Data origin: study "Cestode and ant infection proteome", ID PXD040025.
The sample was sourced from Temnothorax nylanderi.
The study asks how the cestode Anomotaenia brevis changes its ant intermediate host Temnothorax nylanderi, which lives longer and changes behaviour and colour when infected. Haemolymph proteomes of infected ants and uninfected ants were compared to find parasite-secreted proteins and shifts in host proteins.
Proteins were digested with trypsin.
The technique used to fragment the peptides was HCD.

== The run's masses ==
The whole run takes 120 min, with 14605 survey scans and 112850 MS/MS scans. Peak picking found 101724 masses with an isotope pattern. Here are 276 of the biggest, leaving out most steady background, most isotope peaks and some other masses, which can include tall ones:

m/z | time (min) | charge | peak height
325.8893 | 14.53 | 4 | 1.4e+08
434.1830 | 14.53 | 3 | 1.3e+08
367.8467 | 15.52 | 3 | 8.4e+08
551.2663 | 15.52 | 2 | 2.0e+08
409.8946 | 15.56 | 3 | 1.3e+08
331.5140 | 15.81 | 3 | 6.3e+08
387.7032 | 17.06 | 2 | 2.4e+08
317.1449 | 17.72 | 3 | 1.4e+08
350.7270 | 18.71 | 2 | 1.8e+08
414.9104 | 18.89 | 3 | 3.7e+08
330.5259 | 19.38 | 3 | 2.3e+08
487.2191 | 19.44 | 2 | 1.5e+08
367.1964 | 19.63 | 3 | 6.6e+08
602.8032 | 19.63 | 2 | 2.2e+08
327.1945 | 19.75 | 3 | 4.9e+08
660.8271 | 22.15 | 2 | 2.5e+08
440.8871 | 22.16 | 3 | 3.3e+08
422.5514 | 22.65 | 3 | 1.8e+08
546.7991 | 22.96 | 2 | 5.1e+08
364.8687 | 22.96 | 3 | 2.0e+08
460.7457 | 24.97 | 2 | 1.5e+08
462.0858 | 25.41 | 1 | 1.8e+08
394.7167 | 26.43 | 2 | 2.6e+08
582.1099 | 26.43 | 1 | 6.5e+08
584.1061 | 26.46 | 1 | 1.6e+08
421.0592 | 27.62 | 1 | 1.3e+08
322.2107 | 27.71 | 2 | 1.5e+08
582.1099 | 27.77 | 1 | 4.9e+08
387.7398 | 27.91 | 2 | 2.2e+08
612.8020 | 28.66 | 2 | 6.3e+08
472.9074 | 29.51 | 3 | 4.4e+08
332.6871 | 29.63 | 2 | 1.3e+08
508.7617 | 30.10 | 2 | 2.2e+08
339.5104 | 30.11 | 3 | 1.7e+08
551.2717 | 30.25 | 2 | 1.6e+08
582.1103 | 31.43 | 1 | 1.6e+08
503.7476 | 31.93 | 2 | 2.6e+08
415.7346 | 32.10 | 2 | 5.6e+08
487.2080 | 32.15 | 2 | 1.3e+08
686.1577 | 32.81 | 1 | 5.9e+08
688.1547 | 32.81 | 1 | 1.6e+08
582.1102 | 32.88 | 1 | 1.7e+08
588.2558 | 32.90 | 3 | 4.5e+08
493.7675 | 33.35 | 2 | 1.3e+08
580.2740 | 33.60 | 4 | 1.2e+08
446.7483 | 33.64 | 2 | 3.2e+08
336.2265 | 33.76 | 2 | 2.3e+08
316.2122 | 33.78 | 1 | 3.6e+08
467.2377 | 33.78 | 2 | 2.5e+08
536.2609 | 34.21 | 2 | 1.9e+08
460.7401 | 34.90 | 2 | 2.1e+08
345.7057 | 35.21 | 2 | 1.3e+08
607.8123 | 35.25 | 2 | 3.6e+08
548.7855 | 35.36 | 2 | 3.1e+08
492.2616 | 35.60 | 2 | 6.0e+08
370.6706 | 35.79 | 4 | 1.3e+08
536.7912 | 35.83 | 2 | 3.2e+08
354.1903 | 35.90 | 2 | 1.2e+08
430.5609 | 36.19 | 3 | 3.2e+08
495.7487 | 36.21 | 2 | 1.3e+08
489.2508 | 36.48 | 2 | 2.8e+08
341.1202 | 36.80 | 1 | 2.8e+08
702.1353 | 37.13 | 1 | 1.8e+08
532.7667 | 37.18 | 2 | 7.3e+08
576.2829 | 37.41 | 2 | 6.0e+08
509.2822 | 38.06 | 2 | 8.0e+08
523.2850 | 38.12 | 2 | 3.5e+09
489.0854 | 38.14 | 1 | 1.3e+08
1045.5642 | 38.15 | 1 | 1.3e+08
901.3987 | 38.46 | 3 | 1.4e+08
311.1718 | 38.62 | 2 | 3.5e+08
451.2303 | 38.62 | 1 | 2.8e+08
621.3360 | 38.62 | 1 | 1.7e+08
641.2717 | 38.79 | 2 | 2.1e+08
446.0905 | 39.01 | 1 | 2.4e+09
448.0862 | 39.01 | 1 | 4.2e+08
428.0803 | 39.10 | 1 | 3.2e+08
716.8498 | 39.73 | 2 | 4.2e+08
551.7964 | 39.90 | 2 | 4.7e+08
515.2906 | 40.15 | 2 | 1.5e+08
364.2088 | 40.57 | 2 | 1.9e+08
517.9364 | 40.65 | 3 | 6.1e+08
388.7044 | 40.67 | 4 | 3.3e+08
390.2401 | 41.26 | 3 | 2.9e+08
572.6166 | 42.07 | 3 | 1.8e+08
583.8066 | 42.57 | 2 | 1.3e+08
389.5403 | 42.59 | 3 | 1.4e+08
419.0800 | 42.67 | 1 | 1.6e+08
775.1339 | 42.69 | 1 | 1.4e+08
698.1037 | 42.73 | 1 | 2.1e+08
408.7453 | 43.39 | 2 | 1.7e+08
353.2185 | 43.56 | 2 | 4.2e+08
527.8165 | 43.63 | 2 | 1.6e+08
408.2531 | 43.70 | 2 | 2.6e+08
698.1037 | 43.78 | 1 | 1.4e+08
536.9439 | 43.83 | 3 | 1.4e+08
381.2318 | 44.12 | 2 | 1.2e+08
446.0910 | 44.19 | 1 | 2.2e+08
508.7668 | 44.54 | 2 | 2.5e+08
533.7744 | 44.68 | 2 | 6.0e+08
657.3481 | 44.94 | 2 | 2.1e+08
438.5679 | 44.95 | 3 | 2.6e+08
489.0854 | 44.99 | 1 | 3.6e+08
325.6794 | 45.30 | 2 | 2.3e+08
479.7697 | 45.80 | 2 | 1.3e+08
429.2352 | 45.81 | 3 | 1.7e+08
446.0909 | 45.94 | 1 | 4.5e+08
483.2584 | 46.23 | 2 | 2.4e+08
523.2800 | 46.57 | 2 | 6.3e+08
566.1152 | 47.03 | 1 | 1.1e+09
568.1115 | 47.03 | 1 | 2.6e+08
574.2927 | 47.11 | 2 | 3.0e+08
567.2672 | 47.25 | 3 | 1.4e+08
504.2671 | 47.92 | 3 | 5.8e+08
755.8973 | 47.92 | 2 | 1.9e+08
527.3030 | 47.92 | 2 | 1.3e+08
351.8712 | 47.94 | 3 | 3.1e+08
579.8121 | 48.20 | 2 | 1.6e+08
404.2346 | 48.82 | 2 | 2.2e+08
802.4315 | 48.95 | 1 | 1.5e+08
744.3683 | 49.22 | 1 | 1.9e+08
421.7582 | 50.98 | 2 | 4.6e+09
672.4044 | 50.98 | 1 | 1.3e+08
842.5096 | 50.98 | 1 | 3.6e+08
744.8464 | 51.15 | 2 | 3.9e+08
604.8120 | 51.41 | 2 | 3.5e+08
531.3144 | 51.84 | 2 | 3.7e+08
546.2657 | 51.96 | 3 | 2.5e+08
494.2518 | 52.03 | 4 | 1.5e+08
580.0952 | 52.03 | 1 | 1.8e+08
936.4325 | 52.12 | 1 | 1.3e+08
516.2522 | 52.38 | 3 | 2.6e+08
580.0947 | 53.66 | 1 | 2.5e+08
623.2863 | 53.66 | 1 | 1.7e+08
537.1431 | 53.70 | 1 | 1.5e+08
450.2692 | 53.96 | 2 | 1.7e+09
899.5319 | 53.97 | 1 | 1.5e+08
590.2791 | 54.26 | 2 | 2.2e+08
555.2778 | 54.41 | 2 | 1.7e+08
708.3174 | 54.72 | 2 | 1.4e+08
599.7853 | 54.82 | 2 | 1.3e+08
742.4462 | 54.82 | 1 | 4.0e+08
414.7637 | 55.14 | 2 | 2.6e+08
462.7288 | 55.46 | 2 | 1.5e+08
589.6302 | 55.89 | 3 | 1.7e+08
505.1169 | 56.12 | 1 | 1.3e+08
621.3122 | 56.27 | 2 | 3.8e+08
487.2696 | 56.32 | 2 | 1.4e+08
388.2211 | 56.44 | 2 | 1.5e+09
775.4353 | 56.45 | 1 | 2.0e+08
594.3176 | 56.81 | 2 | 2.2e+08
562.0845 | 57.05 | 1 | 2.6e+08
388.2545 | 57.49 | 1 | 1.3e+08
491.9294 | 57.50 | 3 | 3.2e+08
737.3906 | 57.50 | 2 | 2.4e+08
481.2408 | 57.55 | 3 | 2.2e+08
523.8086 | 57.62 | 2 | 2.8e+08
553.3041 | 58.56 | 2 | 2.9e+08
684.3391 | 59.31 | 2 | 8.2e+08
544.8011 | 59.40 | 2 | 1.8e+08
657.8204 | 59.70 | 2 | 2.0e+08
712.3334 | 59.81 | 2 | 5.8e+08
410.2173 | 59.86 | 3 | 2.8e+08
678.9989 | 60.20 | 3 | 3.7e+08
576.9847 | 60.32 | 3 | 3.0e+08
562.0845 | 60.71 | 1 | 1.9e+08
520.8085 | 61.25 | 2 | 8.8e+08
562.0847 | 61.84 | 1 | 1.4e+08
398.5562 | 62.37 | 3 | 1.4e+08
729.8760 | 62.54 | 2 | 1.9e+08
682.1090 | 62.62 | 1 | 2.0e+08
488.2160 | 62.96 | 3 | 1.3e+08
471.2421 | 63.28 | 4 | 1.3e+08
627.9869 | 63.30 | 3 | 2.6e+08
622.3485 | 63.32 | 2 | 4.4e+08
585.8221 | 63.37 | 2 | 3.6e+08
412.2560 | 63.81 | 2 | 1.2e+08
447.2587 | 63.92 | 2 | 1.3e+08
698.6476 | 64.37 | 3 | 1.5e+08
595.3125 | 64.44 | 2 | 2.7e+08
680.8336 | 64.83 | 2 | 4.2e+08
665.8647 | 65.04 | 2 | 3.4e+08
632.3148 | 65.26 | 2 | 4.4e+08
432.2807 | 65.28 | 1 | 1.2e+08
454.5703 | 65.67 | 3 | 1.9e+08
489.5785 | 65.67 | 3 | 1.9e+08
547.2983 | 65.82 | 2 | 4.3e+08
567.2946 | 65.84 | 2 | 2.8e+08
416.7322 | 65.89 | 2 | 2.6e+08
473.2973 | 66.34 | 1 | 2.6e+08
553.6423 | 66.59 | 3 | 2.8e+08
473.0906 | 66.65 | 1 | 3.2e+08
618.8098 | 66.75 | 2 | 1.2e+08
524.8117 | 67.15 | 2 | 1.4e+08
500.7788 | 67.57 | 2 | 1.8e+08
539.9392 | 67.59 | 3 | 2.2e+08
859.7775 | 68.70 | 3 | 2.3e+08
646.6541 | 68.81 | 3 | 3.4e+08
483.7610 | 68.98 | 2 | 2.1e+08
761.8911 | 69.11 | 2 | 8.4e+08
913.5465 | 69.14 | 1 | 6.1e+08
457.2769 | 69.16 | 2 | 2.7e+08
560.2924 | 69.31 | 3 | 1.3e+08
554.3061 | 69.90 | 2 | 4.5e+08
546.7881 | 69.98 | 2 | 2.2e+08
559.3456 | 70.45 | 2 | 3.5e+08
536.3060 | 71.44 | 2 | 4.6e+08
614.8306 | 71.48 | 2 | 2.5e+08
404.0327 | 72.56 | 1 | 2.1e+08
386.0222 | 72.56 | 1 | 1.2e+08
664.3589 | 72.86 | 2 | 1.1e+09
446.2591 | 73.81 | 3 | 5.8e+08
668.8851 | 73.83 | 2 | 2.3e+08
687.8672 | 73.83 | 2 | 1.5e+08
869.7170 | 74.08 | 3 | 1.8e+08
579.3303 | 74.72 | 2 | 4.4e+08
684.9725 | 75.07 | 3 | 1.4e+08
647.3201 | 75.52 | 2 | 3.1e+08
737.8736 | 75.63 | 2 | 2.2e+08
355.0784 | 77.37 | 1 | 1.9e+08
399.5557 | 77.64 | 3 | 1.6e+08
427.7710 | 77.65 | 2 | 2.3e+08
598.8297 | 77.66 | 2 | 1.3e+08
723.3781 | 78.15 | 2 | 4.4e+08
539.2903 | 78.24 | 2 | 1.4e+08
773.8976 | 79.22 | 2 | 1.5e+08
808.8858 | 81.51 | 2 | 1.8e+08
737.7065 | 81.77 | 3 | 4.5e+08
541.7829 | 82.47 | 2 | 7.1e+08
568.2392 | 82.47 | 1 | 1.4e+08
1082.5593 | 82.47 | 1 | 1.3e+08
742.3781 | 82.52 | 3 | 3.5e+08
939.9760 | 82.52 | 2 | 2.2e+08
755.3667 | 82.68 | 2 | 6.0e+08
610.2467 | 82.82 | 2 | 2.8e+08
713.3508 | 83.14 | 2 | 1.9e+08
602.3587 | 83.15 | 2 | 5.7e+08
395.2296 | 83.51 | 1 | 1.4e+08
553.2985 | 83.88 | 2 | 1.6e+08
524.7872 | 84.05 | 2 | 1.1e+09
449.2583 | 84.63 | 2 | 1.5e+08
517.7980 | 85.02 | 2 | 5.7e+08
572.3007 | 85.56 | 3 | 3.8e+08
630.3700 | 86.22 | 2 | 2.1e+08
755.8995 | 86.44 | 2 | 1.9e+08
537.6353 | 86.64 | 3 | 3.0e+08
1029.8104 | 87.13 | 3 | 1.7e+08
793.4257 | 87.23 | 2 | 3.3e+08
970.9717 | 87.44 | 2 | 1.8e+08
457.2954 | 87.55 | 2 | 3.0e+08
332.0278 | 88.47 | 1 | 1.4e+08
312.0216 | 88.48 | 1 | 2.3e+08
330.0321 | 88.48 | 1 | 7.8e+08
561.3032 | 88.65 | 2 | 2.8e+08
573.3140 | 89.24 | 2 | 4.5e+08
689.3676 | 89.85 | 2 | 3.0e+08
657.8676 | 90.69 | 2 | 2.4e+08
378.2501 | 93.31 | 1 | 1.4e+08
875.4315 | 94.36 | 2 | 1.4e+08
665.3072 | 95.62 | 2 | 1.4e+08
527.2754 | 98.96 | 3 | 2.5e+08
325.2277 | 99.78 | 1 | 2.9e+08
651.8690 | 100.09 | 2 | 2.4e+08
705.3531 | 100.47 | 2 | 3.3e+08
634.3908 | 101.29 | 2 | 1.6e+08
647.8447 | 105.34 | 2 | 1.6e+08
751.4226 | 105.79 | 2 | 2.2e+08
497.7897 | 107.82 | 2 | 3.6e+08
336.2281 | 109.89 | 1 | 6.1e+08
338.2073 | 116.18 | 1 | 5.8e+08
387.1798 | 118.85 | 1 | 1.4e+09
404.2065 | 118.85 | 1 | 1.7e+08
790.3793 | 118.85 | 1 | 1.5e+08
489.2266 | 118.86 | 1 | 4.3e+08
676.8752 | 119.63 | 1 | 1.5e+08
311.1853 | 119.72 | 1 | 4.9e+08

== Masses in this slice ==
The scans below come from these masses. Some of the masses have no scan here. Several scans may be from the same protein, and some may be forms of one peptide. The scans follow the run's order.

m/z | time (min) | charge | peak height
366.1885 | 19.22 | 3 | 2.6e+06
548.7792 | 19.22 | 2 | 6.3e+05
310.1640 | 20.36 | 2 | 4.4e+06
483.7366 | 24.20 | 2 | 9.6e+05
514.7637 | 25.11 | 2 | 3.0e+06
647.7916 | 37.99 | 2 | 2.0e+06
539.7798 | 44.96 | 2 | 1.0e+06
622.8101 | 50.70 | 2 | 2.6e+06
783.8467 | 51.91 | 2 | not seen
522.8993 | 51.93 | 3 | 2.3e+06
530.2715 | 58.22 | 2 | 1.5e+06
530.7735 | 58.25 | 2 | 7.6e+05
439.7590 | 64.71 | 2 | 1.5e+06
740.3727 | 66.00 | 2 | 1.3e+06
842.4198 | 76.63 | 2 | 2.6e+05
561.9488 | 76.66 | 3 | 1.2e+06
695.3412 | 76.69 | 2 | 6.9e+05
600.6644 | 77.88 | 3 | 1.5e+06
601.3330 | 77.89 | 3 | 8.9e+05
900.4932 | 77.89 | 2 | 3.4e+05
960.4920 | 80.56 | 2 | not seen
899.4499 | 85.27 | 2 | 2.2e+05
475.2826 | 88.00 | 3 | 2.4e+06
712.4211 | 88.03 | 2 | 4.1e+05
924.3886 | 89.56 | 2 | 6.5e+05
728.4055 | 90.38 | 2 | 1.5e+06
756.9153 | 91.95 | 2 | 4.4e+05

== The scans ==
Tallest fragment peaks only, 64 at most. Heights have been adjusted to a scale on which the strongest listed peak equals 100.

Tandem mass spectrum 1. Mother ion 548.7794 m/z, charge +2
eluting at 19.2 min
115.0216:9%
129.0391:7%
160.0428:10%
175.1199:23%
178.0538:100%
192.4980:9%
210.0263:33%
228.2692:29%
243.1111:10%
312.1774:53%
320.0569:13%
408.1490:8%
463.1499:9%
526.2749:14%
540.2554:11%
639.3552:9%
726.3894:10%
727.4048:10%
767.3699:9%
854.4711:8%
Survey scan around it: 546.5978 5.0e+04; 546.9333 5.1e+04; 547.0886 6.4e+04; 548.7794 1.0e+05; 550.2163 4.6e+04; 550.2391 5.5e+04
Suggested sequence: QNQSLVDHR
Probability correct: 99%
Source protein: Acetyl-CoA carboxylase-like isoform X1 (LOC112461509, A0A6J1QPR7, Temnothorax curvispinosus)
Matched peaks: 175.1199 (y1) | 243.1111 (b2) | 312.1774 (y2) | 526.2749 (y4) | 540.2554 (prec-NH3++) | 639.3552 (y5) | 726.3894 (y6) | 767.3699 (b7-H2O)

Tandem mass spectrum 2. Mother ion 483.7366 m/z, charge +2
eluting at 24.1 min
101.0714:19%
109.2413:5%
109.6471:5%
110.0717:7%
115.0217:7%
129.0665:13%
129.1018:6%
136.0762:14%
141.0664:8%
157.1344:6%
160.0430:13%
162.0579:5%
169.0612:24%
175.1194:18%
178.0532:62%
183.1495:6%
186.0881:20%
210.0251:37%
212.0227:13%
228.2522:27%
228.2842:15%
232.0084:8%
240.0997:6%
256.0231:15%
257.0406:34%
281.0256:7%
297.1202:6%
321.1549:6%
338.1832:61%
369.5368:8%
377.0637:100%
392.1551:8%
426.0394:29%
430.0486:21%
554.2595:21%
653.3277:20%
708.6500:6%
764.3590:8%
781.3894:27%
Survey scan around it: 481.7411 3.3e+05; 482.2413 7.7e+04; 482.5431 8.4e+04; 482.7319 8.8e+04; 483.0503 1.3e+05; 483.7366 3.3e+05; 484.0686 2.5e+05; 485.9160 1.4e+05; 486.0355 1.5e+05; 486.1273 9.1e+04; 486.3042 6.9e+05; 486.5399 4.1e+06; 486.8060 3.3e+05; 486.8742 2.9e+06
Suggested sequence: GQQVTDYR
Probability correct: 99%
Source protein: Acetyl-CoA carboxylase-like isoform X1 (LOC112461509, A0A6J1QPR7, Temnothorax curvispinosus)
Matched peaks: 101.0714 (imm(Q)) | 136.0762 (imm(Y)) | 169.0612 (b2-NH3) | 175.1194 (y1) | 186.0881 (b2) | 297.1202 (b3-NH3) | 321.1549 (y2-NH3) | 338.1832 (y2) | 554.2595 (y4) | 653.3277 (y5) | 764.3590 (y6-NH3) | 781.3894 (y6)

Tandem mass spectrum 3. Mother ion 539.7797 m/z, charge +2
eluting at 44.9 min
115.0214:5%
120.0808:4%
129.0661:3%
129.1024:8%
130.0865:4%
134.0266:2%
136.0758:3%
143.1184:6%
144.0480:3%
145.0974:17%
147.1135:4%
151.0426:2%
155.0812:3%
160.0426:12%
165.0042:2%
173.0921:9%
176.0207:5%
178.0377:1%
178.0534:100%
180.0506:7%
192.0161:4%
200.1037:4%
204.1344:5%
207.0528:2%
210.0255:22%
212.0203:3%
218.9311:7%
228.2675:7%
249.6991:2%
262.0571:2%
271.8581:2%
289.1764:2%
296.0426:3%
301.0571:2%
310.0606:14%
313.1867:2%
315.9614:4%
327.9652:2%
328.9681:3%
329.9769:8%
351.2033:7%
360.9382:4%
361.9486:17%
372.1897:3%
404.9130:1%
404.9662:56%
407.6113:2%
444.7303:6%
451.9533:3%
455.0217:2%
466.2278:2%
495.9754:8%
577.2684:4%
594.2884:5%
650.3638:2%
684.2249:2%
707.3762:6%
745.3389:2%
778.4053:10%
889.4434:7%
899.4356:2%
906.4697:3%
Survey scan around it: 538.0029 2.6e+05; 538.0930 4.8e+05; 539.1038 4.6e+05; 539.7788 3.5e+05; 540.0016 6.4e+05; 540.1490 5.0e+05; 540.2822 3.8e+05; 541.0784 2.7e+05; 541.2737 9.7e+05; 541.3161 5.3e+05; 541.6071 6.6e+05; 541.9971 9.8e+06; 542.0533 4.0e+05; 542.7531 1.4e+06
Suggested sequence: TAQAIQDFGK
Probability correct: 99%
Source protein: Acetyl-CoA carboxylase-like isoform X1 (LOC112461509, A0A6J1QPR7, Temnothorax curvispinosus)
Matched peaks: 120.0808 (imm(F)) | 129.1024 (y1-H2O) | 130.0865 (y1-NH3) | 145.0974 (a2) | 147.1135 (y1) | 155.0812 (b2-H2O) | 173.0921 (b2) | 204.1344 (y2) | 313.1867 (internal QAI) | 351.2033 (y3) | 372.1897 (b4) | 444.7303 (y8-H2O++) | 466.2278 (y4) | 577.2684 (y5-NH3) | 594.2884 (y5) | 707.3762 (y6) | 778.4053 (y7) | 889.4434 (y8-NH3) | 906.4697 (y8)

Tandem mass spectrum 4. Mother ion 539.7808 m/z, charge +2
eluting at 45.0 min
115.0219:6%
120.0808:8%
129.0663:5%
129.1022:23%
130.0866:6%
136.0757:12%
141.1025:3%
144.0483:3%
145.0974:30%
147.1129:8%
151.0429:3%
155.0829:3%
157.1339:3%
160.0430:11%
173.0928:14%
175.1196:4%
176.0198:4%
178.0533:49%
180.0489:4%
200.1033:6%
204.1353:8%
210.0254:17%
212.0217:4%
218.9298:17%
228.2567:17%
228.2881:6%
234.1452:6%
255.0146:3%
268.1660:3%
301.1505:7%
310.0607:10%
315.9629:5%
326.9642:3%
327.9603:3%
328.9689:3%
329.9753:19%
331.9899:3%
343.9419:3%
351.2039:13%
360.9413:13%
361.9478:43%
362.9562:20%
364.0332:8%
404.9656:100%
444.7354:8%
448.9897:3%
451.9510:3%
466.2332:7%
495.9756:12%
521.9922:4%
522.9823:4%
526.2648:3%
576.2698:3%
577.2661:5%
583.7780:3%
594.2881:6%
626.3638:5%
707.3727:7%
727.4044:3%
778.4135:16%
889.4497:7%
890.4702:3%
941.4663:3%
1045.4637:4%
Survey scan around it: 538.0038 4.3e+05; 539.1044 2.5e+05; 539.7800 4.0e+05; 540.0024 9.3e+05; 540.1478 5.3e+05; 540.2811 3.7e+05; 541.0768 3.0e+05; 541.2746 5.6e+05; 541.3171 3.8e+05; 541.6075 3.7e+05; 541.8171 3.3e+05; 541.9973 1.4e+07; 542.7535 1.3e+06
Same precursor as scan 3 and at about the same time. Recurring here: that scan's b2, y1, y2, y3, y4, y5, y6 and y7.
Suggested sequence: TAQAIQDFGK
Probability correct: 99%
Source protein: Acetyl-CoA carboxylase-like isoform X1 (LOC112461509, A0A6J1QPR7, Temnothorax curvispinosus)
Matched peaks: 120.0808 (imm(F)) | 129.1022 (y1-H2O) | 130.0866 (y1-NH3) | 145.0974 (a2) | 147.1129 (y1) | 155.0829 (b2-H2O) | 173.0928 (b2) | 204.1353 (y2) | 301.1505 (b3) | 351.2039 (y3) | 444.7354 (y8-H2O++) | 466.2332 (y4) | 576.2698 (y5-H2O) | 577.2661 (y5-NH3) | 594.2881 (y5) | 707.3727 (y6) | 778.4135 (y7) | 889.4497 (y8-NH3)

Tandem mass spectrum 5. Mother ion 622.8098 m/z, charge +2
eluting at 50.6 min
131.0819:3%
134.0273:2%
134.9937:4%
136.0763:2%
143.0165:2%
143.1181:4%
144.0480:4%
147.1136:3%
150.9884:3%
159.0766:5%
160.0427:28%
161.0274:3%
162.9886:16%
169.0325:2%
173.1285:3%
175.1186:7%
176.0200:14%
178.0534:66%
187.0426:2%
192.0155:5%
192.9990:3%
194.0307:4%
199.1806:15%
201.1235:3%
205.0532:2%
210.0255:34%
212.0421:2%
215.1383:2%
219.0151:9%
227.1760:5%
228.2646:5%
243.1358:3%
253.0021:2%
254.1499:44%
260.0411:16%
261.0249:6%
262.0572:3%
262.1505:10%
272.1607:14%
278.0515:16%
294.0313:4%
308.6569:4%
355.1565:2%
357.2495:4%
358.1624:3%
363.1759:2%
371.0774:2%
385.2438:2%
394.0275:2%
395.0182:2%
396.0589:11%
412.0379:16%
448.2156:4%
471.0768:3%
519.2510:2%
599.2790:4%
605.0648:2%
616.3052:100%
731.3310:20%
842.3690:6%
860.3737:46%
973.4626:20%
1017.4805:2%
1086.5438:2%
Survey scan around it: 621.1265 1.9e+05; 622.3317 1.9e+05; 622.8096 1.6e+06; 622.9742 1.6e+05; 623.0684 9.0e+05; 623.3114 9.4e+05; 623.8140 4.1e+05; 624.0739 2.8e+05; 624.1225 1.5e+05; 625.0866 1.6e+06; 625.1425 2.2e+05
Suggested sequence: ASLIEDPAGESR
Probability correct: 99%
Source protein: Acetyl-CoA carboxylase-like isoform X1 (LOC112461509, A0A6J1QPR7, Temnothorax curvispinosus)
Matched peaks: 131.0819 (a2) | 159.0766 (b2) | 173.1285 (internal SL-CO) | 175.1186 (y1) | 199.1806 (internal LI-CO) | 201.1235 (internal SL) | 215.1383 (internal IE-CO) | 227.1760 (internal LI) | 243.1358 (internal IE) | 254.1499 (b3-H2O) | 262.1505 (y2) | 272.1607 (b3) | 308.6569 (y6++) | 357.2495 (a4) | 358.1624 (internal IED) | 385.2438 (b4) | 448.2156 (y4) | 519.2510 (y5) | 599.2790 (y6-NH3) | 616.3052 (y6) | 731.3310 (y7) | 842.3690 (y8-H2O) | 860.3737 (y8) | 973.4626 (y9) | 1086.5438 (y10)

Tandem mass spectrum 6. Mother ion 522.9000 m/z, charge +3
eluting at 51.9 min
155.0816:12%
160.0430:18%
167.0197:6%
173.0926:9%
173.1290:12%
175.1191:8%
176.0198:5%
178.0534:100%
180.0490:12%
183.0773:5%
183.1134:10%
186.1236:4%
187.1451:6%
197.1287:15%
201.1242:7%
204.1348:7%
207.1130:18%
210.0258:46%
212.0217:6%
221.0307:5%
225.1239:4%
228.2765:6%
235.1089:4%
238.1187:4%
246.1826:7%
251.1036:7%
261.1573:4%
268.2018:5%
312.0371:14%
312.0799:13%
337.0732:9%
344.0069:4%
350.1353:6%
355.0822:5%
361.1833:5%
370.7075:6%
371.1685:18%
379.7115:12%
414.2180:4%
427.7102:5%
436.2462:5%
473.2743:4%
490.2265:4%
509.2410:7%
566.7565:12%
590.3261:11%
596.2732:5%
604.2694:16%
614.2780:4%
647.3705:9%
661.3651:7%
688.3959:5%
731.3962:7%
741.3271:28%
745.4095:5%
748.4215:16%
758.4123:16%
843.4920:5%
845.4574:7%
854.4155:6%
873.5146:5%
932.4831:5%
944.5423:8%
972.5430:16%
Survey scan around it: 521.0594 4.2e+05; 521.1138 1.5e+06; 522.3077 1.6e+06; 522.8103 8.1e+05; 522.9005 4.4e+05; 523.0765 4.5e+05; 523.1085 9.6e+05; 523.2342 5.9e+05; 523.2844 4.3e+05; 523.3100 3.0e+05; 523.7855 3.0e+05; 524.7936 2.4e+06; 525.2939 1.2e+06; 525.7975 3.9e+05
Suggested sequence: EASFDYLHNEGER
Probability correct: 99%
Source protein: Acetyl-CoA carboxylase-like isoform X1 (LOC112461509, A0A6J1QPR7, Temnothorax curvispinosus)
Matched peaks: 173.0926 (a2) | 175.1191 (y1) | 183.0773 (b2-H2O) | 361.1833 (y3) | 371.1685 (y6++) | 427.7102 (y7++) | 490.2265 (y4) | 509.2410 (y8++) | 566.7565 (y9++) | 604.2694 (y5) | 741.3271 (y6) | 854.4155 (y7)
Probably co-isolated: LSSPATLNSR, charge 2, m/z 523.29; its peaks: 201.1242 (b2) | 590.3261 (y5) | 661.3651 (y6) | 758.4123 (y7) | 932.4831 (y9)

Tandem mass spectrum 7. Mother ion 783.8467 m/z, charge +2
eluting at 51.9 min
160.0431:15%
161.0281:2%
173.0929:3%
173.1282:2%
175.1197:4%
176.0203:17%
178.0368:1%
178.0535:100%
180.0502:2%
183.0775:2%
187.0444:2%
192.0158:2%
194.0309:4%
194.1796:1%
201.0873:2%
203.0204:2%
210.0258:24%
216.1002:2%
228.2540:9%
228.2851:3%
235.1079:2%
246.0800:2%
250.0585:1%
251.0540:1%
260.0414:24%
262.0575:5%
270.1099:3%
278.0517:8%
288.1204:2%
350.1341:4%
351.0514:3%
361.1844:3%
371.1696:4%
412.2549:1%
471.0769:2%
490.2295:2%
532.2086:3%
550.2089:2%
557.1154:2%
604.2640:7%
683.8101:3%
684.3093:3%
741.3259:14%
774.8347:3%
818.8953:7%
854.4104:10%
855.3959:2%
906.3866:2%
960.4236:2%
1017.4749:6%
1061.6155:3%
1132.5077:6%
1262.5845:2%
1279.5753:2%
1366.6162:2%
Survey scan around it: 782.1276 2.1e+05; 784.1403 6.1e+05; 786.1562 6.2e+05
Same neutral mass as scan 6, in a different charge state and at about the same time. Shared peaks include that scan's y1, y3, y4, y5, y6, y6++ and y7.
Suggested sequence: EASFDYLHNEGER
Probability correct: 99%
Source protein: Acetyl-CoA carboxylase-like isoform X1 (LOC112461509, A0A6J1QPR7, Temnothorax curvispinosus)
Matched peaks: 173.0929 (a2) | 175.1197 (y1) | 183.0775 (b2-H2O) | 201.0873 (b2) | 270.1099 (b3-H2O) | 288.1204 (b3) | 350.1341 (internal SFD) | 361.1844 (y3) | 371.1696 (y6++) | 490.2295 (y4) | 532.2086 (b5-H2O) | 550.2089 (b5) | 604.2640 (y5) | 683.8101 (y11++) | 684.3093 (y11++ 13C) | 741.3259 (y6) | 774.8347 (prec-H2O++) | 854.4104 (y7) | 1017.4749 (y8) | 1132.5077 (y9) | 1279.5753 (y10) | 1366.6162 (y11)

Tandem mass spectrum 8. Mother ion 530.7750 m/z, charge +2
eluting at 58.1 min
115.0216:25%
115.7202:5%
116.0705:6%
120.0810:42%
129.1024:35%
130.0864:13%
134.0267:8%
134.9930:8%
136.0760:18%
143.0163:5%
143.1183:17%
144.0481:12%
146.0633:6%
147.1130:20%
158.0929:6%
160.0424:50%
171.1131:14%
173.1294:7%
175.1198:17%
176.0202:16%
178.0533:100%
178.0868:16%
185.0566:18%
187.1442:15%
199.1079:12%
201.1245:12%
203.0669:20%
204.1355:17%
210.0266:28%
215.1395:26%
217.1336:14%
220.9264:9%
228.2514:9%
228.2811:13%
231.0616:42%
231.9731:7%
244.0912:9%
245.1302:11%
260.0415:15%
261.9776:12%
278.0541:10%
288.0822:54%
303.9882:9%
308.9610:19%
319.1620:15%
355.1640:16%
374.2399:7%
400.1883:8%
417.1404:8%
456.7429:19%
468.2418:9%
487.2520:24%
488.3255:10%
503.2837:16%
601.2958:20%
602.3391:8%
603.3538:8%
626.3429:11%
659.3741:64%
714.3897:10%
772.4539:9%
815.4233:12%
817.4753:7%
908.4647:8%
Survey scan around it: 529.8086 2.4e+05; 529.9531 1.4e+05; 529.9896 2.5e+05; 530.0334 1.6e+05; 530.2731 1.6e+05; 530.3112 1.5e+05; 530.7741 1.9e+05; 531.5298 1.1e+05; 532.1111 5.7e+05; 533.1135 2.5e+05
Suggested sequence: DDGLGVENLK with an M+1 precursor
Probability correct: 99%
Source protein: Acetyl-CoA carboxylase-like isoform X1 (LOC112461509, A0A6J1QPR7, Temnothorax curvispinosus)
Matched peaks: 129.1024 (y1-H2O) | 130.0864 (y1-NH3) | 147.1130 (y1) | 203.0669 (a2) | 231.0616 (b2) | 288.0822 (b3) | 374.2399 (y3) | 503.2837 (y4) | 659.3741 (y6) | 772.4539 (y7)

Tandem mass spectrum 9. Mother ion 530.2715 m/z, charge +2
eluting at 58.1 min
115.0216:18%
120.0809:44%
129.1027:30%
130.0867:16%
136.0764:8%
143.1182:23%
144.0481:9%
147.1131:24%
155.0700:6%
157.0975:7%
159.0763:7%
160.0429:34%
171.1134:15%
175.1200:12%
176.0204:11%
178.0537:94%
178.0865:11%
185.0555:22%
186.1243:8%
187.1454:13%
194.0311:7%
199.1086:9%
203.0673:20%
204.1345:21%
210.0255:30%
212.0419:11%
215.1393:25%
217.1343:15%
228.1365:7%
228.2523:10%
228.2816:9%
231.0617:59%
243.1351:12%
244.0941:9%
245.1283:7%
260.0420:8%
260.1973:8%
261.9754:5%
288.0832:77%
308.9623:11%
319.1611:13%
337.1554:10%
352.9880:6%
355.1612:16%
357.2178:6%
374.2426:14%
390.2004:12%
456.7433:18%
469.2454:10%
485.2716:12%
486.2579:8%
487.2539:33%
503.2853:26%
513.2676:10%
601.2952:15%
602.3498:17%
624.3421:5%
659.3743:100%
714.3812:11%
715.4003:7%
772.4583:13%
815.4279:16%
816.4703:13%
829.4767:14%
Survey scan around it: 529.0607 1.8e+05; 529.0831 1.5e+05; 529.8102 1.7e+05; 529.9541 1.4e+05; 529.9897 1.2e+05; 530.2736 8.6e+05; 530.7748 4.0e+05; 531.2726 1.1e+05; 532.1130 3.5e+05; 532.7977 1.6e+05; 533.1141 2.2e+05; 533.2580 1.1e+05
Suggested sequence: DDGLGVENLK
Probability correct: 99%
Source protein: Acetyl-CoA carboxylase-like isoform X1 (LOC112461509, A0A6J1QPR7, Temnothorax curvispinosus)
Matched peaks: 129.1027 (y1-H2O) | 130.0867 (y1-NH3) | 147.1131 (y1) | 203.0673 (a2) | 228.1365 (internal GLG) | 231.0617 (b2) | 260.1973 (y2) | 288.0832 (b3) | 357.2178 (y3-NH3) | 374.2426 (y3) | 485.2716 (y4-H2O) | 486.2579 (y4-NH3) | 503.2853 (y4) | 602.3498 (y5) | 659.3743 (y6) | 772.4583 (y7) | 829.4767 (y8)

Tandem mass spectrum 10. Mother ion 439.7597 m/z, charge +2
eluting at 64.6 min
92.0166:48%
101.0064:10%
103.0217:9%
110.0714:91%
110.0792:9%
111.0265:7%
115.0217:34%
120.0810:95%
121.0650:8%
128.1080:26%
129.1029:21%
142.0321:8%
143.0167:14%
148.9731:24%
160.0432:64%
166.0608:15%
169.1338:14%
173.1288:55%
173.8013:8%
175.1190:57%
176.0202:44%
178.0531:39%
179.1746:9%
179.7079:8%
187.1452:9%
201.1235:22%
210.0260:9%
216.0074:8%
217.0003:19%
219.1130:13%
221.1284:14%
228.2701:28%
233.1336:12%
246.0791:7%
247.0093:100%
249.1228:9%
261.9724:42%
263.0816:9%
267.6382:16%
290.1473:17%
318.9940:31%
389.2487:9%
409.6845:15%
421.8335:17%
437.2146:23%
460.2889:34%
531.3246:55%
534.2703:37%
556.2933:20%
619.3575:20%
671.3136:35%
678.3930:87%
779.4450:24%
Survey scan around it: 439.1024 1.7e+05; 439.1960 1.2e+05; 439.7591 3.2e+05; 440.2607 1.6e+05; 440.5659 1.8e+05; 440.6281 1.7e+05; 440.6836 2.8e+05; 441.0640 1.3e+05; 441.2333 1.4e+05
Suggested sequence: VTFAALTR
Probability correct: 99%
Source protein: Acetyl-CoA carboxylase-like isoform X1 (LOC112461509, A0A6J1QPR7, Temnothorax curvispinosus)
Matched peaks: 120.0810 (imm(F)) | 173.1288 (a2) | 175.1190 (y1) | 201.1235 (b2) | 290.1473 (internal FAA) | 389.2487 (y3) | 460.2889 (y4) | 531.3246 (y5) | 678.3930 (y6) | 779.4450 (y7)

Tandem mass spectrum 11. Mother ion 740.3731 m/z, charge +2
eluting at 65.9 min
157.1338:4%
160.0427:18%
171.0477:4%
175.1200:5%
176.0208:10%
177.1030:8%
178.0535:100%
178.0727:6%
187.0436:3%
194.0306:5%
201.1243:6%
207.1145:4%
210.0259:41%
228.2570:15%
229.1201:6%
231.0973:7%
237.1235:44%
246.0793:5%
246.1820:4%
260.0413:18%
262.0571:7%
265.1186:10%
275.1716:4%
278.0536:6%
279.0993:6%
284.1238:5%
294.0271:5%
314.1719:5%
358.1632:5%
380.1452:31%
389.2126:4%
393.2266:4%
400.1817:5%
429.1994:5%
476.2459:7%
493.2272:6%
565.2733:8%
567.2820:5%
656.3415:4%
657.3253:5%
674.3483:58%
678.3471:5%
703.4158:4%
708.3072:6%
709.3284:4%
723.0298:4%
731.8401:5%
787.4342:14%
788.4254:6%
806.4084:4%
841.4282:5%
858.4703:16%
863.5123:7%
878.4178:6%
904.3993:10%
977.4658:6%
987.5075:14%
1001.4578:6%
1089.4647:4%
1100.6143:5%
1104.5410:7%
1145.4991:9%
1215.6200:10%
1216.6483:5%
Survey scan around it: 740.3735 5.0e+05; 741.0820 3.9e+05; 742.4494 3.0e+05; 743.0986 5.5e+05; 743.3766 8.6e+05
Suggested sequence: TYDLEALPTSNQK
Probability correct: 99%
Source protein: Acetyl-CoA carboxylase-like isoform X1 (LOC112461509, A0A6J1QPR7, Temnothorax curvispinosus)
Matched peaks: 237.1235 (a2) | 265.1186 (b2) | 275.1716 (y2) | 314.1719 (internal LEA) | 358.1632 (internal DLE) | 380.1452 (b3) | 389.2126 (y3) | 400.1817 (internal PTSN) | 429.1994 (internal DLEA) | 476.2459 (y4) | 493.2272 (b4) | 656.3415 (y6-H2O) | 657.3253 (y6-NH3) | 674.3483 (y6) | 787.4342 (y7) | 858.4703 (y8) | 987.5075 (y9) | 1215.6200 (y11)

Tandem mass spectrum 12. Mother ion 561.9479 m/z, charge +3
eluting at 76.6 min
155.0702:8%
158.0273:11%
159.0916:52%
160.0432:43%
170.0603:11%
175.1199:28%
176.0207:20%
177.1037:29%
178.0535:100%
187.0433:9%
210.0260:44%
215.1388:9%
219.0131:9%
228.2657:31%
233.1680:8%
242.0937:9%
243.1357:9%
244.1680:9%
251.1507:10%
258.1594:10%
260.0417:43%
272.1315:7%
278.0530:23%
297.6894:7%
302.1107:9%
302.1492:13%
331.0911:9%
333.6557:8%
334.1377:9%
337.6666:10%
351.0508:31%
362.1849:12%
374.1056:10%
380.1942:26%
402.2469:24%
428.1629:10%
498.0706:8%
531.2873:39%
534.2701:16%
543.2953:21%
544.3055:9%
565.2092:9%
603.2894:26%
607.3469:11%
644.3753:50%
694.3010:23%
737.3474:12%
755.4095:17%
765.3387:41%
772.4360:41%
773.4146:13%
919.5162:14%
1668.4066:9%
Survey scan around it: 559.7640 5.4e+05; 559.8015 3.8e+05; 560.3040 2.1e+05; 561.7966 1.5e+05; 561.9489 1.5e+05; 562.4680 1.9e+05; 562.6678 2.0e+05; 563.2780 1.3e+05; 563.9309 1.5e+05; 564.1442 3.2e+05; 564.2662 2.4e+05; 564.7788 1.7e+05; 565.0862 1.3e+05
Suggested sequence: HLEPGC[Carbamidomethyl]AFQLELNR
Probability correct: 99%
Source protein: Acetyl-CoA carboxylase-like isoform X1 (LOC112461509, A0A6J1QPR7, Temnothorax curvispinosus)
Matched peaks: 175.1199 (y1) | 251.1507 (b2) | 362.1849 (b3-H2O) | 380.1942 (b3) | 402.2469 (y3) | 531.2873 (y4) | 534.2701 (b5) | 644.3753 (y5) | 694.3010 (b6) | 737.3474 (a7) | 755.4095 (y6-NH3) | 765.3387 (b7) | 772.4360 (y6)

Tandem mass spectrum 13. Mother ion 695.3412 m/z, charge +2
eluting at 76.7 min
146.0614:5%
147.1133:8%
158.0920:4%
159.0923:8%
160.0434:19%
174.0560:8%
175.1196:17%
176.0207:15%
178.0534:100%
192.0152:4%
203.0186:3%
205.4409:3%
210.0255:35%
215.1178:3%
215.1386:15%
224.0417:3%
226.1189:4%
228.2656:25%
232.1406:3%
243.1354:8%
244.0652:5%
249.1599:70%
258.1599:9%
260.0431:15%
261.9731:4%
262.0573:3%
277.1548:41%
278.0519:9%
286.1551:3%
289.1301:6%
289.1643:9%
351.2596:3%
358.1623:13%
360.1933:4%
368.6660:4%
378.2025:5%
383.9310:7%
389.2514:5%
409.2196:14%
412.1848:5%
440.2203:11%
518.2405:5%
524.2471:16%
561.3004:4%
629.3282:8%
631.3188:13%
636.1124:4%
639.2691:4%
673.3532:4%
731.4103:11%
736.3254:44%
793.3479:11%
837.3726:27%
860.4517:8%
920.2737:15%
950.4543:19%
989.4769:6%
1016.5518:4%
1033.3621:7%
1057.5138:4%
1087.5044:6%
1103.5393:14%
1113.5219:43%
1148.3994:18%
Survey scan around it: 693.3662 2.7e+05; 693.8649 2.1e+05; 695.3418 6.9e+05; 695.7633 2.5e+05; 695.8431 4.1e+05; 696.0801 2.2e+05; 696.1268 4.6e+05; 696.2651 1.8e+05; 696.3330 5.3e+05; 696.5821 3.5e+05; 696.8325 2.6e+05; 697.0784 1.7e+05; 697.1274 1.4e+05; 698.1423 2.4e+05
Suggested sequence: YIYLTPDDYAR
Probability correct: 99%
Source protein: Acetyl-CoA carboxylase-like isoform X1 (LOC112461509, A0A6J1QPR7, Temnothorax curvispinosus)
Matched peaks: 158.0920 (y1-NH3) | 175.1196 (y1) | 249.1599 (a2) | 277.1548 (b2) | 360.1933 (internal YLT-H2O) | 368.6660 (y6++) | 378.2025 (internal YLT) | 409.2196 (y3) | 440.2203 (b3) | 524.2471 (y4) | 639.2691 (y5) | 736.3254 (y6) | 837.3726 (y7) | 950.4543 (y8) | 1113.5219 (y9)

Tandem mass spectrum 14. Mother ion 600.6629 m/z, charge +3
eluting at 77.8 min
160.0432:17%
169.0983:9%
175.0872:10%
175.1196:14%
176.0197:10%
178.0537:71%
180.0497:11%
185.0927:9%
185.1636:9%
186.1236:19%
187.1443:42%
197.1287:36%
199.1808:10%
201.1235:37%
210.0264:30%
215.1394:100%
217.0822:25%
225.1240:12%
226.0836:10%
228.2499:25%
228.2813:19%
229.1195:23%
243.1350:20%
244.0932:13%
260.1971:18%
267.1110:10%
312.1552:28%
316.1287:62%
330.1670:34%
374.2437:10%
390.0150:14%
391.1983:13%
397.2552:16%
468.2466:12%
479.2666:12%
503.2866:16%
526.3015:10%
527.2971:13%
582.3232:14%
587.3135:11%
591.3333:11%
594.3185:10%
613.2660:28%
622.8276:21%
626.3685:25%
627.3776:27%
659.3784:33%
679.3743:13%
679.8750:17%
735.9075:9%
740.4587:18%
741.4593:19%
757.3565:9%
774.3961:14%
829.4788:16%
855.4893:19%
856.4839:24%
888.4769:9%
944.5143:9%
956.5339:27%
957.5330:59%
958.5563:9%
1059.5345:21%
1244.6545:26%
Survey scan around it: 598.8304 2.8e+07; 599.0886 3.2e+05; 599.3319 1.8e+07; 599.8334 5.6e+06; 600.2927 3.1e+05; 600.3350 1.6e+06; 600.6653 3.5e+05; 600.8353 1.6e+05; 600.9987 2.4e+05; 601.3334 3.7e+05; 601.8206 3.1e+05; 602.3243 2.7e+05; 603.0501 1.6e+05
Relative to scan 9, this peptide measures about 740.44 Da heavier. Shared peaks include scan 9's y2, y3, y4, y6 and y8.
Suggested sequence: ITDIIGKDDGLGVENLK
Probability correct: 99%
Source protein: Acetyl-CoA carboxylase-like isoform X1 (LOC112461509, A0A6J1QPR7, Temnothorax curvispinosus)
Matched peaks: 187.1443 (a2) | 197.1287 (b2-H2O) | 215.1394 (b2) | 243.1350 (y4-H2O++) | 260.1971 (y2) | 312.1552 (b3-H2O) | 330.1670 (b3) | 374.2437 (y3) | 503.2866 (y4) | 594.3185 (y11++) | 622.8276 (y12++) | 659.3784 (y6) | 679.3743 (y13++) | 679.8750 (y13++ 13C) | 735.9075 (y14++) | 741.4593 (b7) | 829.4788 (y8) | 856.4839 (b8) | 944.5143 (y9) | 1059.5345 (y10) | 1244.6545 (y12)

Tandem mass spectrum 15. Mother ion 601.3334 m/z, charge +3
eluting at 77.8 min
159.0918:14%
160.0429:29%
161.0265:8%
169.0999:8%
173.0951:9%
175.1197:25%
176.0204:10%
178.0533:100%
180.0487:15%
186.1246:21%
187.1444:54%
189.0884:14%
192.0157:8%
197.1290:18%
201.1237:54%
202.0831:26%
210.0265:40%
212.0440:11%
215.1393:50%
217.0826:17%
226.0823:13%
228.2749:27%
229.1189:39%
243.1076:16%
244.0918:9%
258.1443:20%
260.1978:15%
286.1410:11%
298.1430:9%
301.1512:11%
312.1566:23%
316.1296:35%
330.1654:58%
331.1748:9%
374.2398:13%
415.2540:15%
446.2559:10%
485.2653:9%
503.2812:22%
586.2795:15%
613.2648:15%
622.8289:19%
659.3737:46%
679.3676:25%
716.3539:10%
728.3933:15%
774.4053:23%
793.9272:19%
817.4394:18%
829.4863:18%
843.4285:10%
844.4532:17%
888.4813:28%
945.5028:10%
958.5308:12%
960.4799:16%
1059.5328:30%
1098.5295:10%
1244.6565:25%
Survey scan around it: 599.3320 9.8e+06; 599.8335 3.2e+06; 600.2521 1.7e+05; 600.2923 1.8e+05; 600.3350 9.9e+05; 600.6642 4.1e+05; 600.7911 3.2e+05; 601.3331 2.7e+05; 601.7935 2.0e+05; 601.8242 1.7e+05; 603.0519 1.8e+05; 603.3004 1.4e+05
Suggested sequence: ITDIIGKDDGLGVENLK with an M+2 precursor
Probability correct: 99%
Source protein: Acetyl-CoA carboxylase-like isoform X1 (LOC112461509, A0A6J1QPR7, Temnothorax curvispinosus)
Matched peaks: 187.1444 (a2) | 197.1290 (b2-H2O) | 215.1393 (b2) | 260.1978 (y2) | 286.1410 (internal DGL) | 301.1512 (internal GKD) | 312.1566 (b3-H2O) | 330.1654 (b3) | 374.2398 (y3) | 485.2653 (y4-H2O) | 503.2812 (y4) | 622.8289 (y12++) | 659.3737 (y6) | 679.3676 (y13++) | 829.4863 (y8) | 1059.5328 (y10) | 1244.6565 (y12)

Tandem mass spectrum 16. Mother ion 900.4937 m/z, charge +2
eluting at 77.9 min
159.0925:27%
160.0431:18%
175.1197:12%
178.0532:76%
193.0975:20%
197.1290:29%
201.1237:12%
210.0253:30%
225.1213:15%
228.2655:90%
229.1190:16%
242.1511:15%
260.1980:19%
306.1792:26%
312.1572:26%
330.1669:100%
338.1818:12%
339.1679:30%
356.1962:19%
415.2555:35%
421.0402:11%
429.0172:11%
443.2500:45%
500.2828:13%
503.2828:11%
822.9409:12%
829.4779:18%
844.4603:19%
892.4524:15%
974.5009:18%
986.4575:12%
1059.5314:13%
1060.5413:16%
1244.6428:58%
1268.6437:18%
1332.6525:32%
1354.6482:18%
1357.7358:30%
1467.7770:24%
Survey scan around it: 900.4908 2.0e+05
Same neutral mass as scan 14, at another charge and at about the same time. Recurring here: scan 14's b3, y2, y4, y8, y10 and y12.
Suggested sequence: ITDIIGKDDGLGVENLK
Probability correct: 90%
Source protein: Acetyl-CoA carboxylase-like isoform X1 (LOC112461509, A0A6J1QPR7, Temnothorax curvispinosus)
Matched peaks: 197.1290 (b2-H2O) | 260.1980 (y2) | 312.1572 (b3-H2O) | 330.1669 (b3) | 415.2555 (a4) | 443.2500 (b4) | 503.2828 (y4) | 829.4779 (y8) | 1059.5314 (y10) | 1060.5413 (y10 13C) | 1244.6428 (y12) | 1357.7358 (y13)

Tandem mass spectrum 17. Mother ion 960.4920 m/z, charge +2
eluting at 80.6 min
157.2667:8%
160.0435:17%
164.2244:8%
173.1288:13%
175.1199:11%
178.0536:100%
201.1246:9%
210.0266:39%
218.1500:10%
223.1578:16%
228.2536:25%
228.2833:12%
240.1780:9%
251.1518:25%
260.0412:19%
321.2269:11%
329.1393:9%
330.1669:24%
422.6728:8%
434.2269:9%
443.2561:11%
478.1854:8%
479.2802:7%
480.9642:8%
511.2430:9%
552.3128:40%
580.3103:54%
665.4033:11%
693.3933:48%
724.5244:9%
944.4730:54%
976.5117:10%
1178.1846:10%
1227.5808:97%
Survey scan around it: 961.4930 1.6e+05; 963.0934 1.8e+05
Suggested sequence: TVELHLPADPANLDSEAK
Probability correct: 90%
Source protein: Acetyl-CoA carboxylase-like isoform X1 (LOC112461509, A0A6J1QPR7, Temnothorax curvispinosus)
Matched peaks: 173.1288 (a2) | 201.1246 (b2) | 218.1500 (y2) | 223.1578 (internal LH-CO) | 251.1518 (internal LH) | 330.1669 (b3) | 434.2269 (y4) | 443.2561 (b4) | 552.3128 (a5) | 580.3103 (b5) | 665.4033 (a6) | 693.3933 (b6) | 944.4730 (y9) | 976.5117 (b9) | 1227.5808 (y12)

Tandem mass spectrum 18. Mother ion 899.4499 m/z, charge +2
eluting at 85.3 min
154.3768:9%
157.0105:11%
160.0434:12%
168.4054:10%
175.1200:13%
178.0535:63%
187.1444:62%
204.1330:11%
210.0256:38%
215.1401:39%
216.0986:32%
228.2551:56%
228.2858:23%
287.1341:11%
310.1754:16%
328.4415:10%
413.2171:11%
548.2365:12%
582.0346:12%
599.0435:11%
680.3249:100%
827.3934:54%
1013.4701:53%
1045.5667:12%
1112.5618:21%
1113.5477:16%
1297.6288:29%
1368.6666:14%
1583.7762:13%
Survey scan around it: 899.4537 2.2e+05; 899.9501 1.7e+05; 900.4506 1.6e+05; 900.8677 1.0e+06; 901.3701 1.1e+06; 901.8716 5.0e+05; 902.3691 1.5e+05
Suggested sequence: TISQAGQVWFPDSAYK
Probability correct: 99%
Source protein: Acetyl-CoA carboxylase-like isoform X1 (LOC112461509, A0A6J1QPR7, Temnothorax curvispinosus)
Matched peaks: 187.1444 (a2) | 215.1401 (b2) | 216.0986 (internal SQ) | 287.1341 (internal SQA) | 310.1754 (y2) | 680.3249 (y6) | 827.3934 (y7) | 1013.4701 (y8) | 1112.5618 (y9) | 1297.6288 (y11) | 1368.6666 (y12) | 1583.7762 (y14)

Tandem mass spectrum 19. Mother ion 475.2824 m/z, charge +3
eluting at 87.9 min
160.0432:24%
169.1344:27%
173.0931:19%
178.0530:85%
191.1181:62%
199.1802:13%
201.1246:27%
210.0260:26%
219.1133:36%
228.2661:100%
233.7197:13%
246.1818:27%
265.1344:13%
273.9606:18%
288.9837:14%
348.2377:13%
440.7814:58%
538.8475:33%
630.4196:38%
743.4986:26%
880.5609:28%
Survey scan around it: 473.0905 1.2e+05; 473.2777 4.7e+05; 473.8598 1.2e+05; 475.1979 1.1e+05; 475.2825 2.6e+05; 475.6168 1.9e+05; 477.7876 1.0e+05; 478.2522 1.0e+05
Suggested sequence: FAEPVHILSIAVK
Probability correct: 99%
Source protein: Acetyl-CoA carboxylase-like isoform X1 (LOC112461509, A0A6J1QPR7, Temnothorax curvispinosus)
Matched peaks: 191.1181 (a2) | 201.1246 (internal LS) | 219.1133 (b2) | 246.1818 (y2) | 440.7814 (y8++) | 538.8475 (y10++) | 630.4196 (y6) | 743.4986 (y7) | 880.5609 (y8)

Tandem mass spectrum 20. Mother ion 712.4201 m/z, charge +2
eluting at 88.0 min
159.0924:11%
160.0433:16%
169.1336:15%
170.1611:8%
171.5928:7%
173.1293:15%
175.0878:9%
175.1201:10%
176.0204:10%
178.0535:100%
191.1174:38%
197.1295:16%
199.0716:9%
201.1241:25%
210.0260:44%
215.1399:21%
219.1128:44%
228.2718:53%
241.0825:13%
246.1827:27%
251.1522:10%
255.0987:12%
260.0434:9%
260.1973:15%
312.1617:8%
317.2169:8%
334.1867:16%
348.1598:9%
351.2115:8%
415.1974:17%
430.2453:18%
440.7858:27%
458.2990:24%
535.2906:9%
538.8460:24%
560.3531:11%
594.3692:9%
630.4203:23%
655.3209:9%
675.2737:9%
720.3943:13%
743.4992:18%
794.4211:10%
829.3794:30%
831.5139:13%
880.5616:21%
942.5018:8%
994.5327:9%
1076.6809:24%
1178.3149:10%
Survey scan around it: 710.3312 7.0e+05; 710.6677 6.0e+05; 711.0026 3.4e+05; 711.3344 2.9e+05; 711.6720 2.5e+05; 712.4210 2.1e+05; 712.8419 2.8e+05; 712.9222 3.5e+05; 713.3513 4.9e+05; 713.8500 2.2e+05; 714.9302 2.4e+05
The same neutral mass as scan 19, in a different charge state and at about the same time. Recurring here: scan 19's b2, y2, y6, y7, y8, y8++ and y10++.
Suggested sequence: FAEPVHILSIAVK
Probability correct: 99%
Source protein: Acetyl-CoA carboxylase-like isoform X1 (LOC112461509, A0A6J1QPR7, Temnothorax curvispinosus)
Matched peaks: 191.1174 (a2) | 219.1128 (b2) | 246.1827 (y2) | 317.2169 (y3) | 334.1867 (internal PVH) | 348.1598 (b3) | 440.7858 (y8++) | 538.8460 (y10++) | 560.3531 (internal PVHIL) | 594.3692 (y11-H2O++) | 630.4203 (y6) | 743.4992 (y7) | 794.4211 (b7) | 880.5616 (y8) | 994.5327 (b9) | 1076.6809 (y10)

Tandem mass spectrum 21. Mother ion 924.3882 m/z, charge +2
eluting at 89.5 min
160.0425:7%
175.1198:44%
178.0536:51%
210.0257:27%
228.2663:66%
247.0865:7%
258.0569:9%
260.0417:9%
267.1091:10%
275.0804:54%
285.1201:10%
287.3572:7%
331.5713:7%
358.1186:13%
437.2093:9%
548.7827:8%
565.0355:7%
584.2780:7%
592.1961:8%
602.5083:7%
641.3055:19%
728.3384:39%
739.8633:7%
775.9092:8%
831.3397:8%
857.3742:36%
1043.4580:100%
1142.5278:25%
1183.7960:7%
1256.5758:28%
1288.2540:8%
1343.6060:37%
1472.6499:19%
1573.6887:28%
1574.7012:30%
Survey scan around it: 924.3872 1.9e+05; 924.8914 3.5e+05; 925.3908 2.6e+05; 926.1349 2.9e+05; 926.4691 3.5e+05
Suggested sequence: NC[Carbamidomethyl]TESNVWESGFFDR
Probability correct: 99%
Source protein: Acetyl-CoA carboxylase-like isoform X1 (LOC112461509, A0A6J1QPR7, Temnothorax curvispinosus)
Matched peaks: 175.1198 (y1) | 247.0865 (a2) | 258.0569 (b2-NH3) | 275.0804 (b2) | 358.1186 (b3-H2O) | 437.2093 (y3) | 584.2780 (y4) | 592.1961 (b5) | 641.3055 (y5) | 728.3384 (y6) | 857.3742 (y7) | 1043.4580 (y8) | 1142.5278 (y9) | 1256.5758 (y10) | 1343.6060 (y11) | 1472.6499 (y12) | 1573.6887 (y13) | 1574.7012 (y13 13C)

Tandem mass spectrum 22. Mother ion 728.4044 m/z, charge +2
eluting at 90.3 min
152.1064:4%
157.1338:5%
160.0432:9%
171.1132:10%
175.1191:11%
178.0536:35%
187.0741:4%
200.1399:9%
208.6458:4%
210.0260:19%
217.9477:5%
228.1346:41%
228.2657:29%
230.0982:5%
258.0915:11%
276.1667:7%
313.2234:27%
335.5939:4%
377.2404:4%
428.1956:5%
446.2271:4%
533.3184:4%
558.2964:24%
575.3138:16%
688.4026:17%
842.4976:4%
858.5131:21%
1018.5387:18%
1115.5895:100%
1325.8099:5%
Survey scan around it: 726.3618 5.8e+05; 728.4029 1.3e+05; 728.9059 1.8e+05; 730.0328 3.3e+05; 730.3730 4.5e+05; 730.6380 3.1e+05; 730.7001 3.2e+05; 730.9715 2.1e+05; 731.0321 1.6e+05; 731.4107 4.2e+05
Suggested sequence: LGGIPC[Carbamidomethyl]GIIAVETR
Probability correct: 99%
Source protein: Acetyl-CoA carboxylase-like isoform X1 (LOC112461509, A0A6J1QPR7, Temnothorax curvispinosus)
Matched peaks: 171.1132 (b2) | 175.1191 (y1) | 200.1399 (a3) | 228.1346 (b3) | 230.0982 (internal PC[Carbamidomethyl]-CO) | 258.0915 (internal PC[Carbamidomethyl]) | 276.1667 (y2) | 428.1956 (internal GIPC[Carbamidomethyl]) | 558.2964 (y10++) | 575.3138 (y5) | 688.4026 (y6) | 858.5131 (y8) | 1018.5387 (y9) | 1115.5895 (y10)

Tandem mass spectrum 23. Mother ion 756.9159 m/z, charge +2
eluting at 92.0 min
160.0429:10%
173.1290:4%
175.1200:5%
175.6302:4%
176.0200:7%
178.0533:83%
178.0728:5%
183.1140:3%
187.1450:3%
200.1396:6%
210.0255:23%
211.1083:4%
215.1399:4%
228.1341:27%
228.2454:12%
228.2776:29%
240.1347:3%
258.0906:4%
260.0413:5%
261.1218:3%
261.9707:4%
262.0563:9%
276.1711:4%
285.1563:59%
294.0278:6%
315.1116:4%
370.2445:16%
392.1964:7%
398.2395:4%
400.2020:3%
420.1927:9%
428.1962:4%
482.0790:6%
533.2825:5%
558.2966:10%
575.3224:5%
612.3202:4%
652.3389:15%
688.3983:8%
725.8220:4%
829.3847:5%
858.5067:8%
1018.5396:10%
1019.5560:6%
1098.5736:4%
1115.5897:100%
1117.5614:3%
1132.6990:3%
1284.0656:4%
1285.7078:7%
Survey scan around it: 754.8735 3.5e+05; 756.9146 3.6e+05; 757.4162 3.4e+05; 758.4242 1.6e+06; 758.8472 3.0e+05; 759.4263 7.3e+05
Relative to scan 22, the neutral mass is about 57.02 Da heavier. Recurring here: scan 22's y1, y2, y5, y6, y8, y9, y10 and y10++. Moved by the same mass: that scan's b2 to 228.1341, b3 to 285.1563.
Suggested sequence: [Carbamidomethyl]-LGGIPC[Carbamidomethyl]GIIAVETR
Probability correct: 70%
Source protein: Acetyl-CoA carboxylase-like isoform X1 (LOC112461509, A0A6J1QPR7, Temnothorax curvispinosus), if the peptide is right
Matched peaks: 175.1200 (y1) | 200.1396 (a2) | 228.1341 (b2) | 258.0906 (internal PC[Carbamidomethyl]) | 276.1711 (y2) | 285.1563 (b3) | 315.1116 (internal PC[Carbamidomethyl]G) | 370.2445 (a4) | 398.2395 (b4) | 428.1962 (internal GIPC[Carbamidomethyl]) | 558.2966 (y10++) | 575.3224 (y5) | 612.3202 (internal PC[Carbamidomethyl]GIIA) | 688.3983 (y6) | 858.5067 (y8) | 1018.5396 (y9) | 1098.5736 (y10-NH3) | 1115.5897 (y10) | 1285.7078 (y12)

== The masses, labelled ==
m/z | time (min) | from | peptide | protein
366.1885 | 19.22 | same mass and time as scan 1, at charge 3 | QNQSLVDHR | Acetyl-CoA carboxylase-like isoform X1 (A0A6J1QPR7)
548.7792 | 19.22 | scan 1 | QNQSLVDHR | Acetyl-CoA carboxylase-like isoform X1 (A0A6J1QPR7)
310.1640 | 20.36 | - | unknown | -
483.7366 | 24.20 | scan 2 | GQQVTDYR | Acetyl-CoA carboxylase-like isoform X1 (A0A6J1QPR7)
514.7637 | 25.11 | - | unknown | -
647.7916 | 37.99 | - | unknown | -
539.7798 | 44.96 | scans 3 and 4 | TAQAIQDFGK | Acetyl-CoA carboxylase-like isoform X1 (A0A6J1QPR7)
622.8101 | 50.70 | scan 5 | ASLIEDPAGESR | Acetyl-CoA carboxylase-like isoform X1 (A0A6J1QPR7)
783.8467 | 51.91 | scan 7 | EASFDYLHNEGER | Acetyl-CoA carboxylase-like isoform X1 (A0A6J1QPR7)
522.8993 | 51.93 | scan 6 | EASFDYLHNEGER | Acetyl-CoA carboxylase-like isoform X1 (A0A6J1QPR7)
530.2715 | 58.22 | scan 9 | DDGLGVENLK | Acetyl-CoA carboxylase-like isoform X1 (A0A6J1QPR7)
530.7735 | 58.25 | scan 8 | DDGLGVENLK with an M+1 precursor | Acetyl-CoA carboxylase-like isoform X1 (A0A6J1QPR7)
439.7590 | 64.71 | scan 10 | VTFAALTR | Acetyl-CoA carboxylase-like isoform X1 (A0A6J1QPR7)
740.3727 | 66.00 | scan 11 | TYDLEALPTSNQK | Acetyl-CoA carboxylase-like isoform X1 (A0A6J1QPR7)
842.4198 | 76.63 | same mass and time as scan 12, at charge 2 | HLEPGC[Carbamidomethyl]AFQLELNR | Acetyl-CoA carboxylase-like isoform X1 (A0A6J1QPR7)
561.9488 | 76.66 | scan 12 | HLEPGC[Carbamidomethyl]AFQLELNR | Acetyl-CoA carboxylase-like isoform X1 (A0A6J1QPR7)
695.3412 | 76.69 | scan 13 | YIYLTPDDYAR | Acetyl-CoA carboxylase-like isoform X1 (A0A6J1QPR7)
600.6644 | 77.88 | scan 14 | ITDIIGKDDGLGVENLK | Acetyl-CoA carboxylase-like isoform X1 (A0A6J1QPR7)
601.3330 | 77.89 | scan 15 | ITDIIGKDDGLGVENLK with an M+2 precursor | Acetyl-CoA carboxylase-like isoform X1 (A0A6J1QPR7)
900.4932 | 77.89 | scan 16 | ITDIIGKDDGLGVENLK | Acetyl-CoA carboxylase-like isoform X1 (A0A6J1QPR7)
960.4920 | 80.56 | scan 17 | TVELHLPADPANLDSEAK | Acetyl-CoA carboxylase-like isoform X1 (A0A6J1QPR7)
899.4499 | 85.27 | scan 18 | TISQAGQVWFPDSAYK | Acetyl-CoA carboxylase-like isoform X1 (A0A6J1QPR7)
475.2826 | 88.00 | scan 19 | FAEPVHILSIAVK | Acetyl-CoA carboxylase-like isoform X1 (A0A6J1QPR7)
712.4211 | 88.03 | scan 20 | FAEPVHILSIAVK | Acetyl-CoA carboxylase-like isoform X1 (A0A6J1QPR7)
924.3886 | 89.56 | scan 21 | NC[Carbamidomethyl]TESNVWESGFFDR | Acetyl-CoA carboxylase-like isoform X1 (A0A6J1QPR7)
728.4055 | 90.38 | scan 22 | LGGIPC[Carbamidomethyl]GIIAVETR | Acetyl-CoA carboxylase-like isoform X1 (A0A6J1QPR7)
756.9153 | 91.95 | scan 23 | [Carbamidomethyl]-LGGIPC[Carbamidomethyl]GIIAVETR (uncertain) | Acetyl-CoA carboxylase-like isoform X1 (A0A6J1QPR7), if the peptide is right

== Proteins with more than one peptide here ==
- Scans 1, 2, 3, 4, 5, 6, 7, 8, 9, 10, 11, 12, 13, 14, 15, 16, 17, 18, 19, 20, 21 and 22: 16 peptides of Acetyl-CoA carboxylase-like isoform X1 (LOC112461509, A0A6J1QPR7, Temnothorax curvispinosus). These scans cover residues 1213-1221, 1298-1310, 1343-1350, 1373-1386, 1389-1401, 1414-1421, 1437-1449, 1763-1773, 1782-1793, 1796-1812, 1957-1971 and 1992-2049 of its 2366 residues. Scan 23 may belong here too.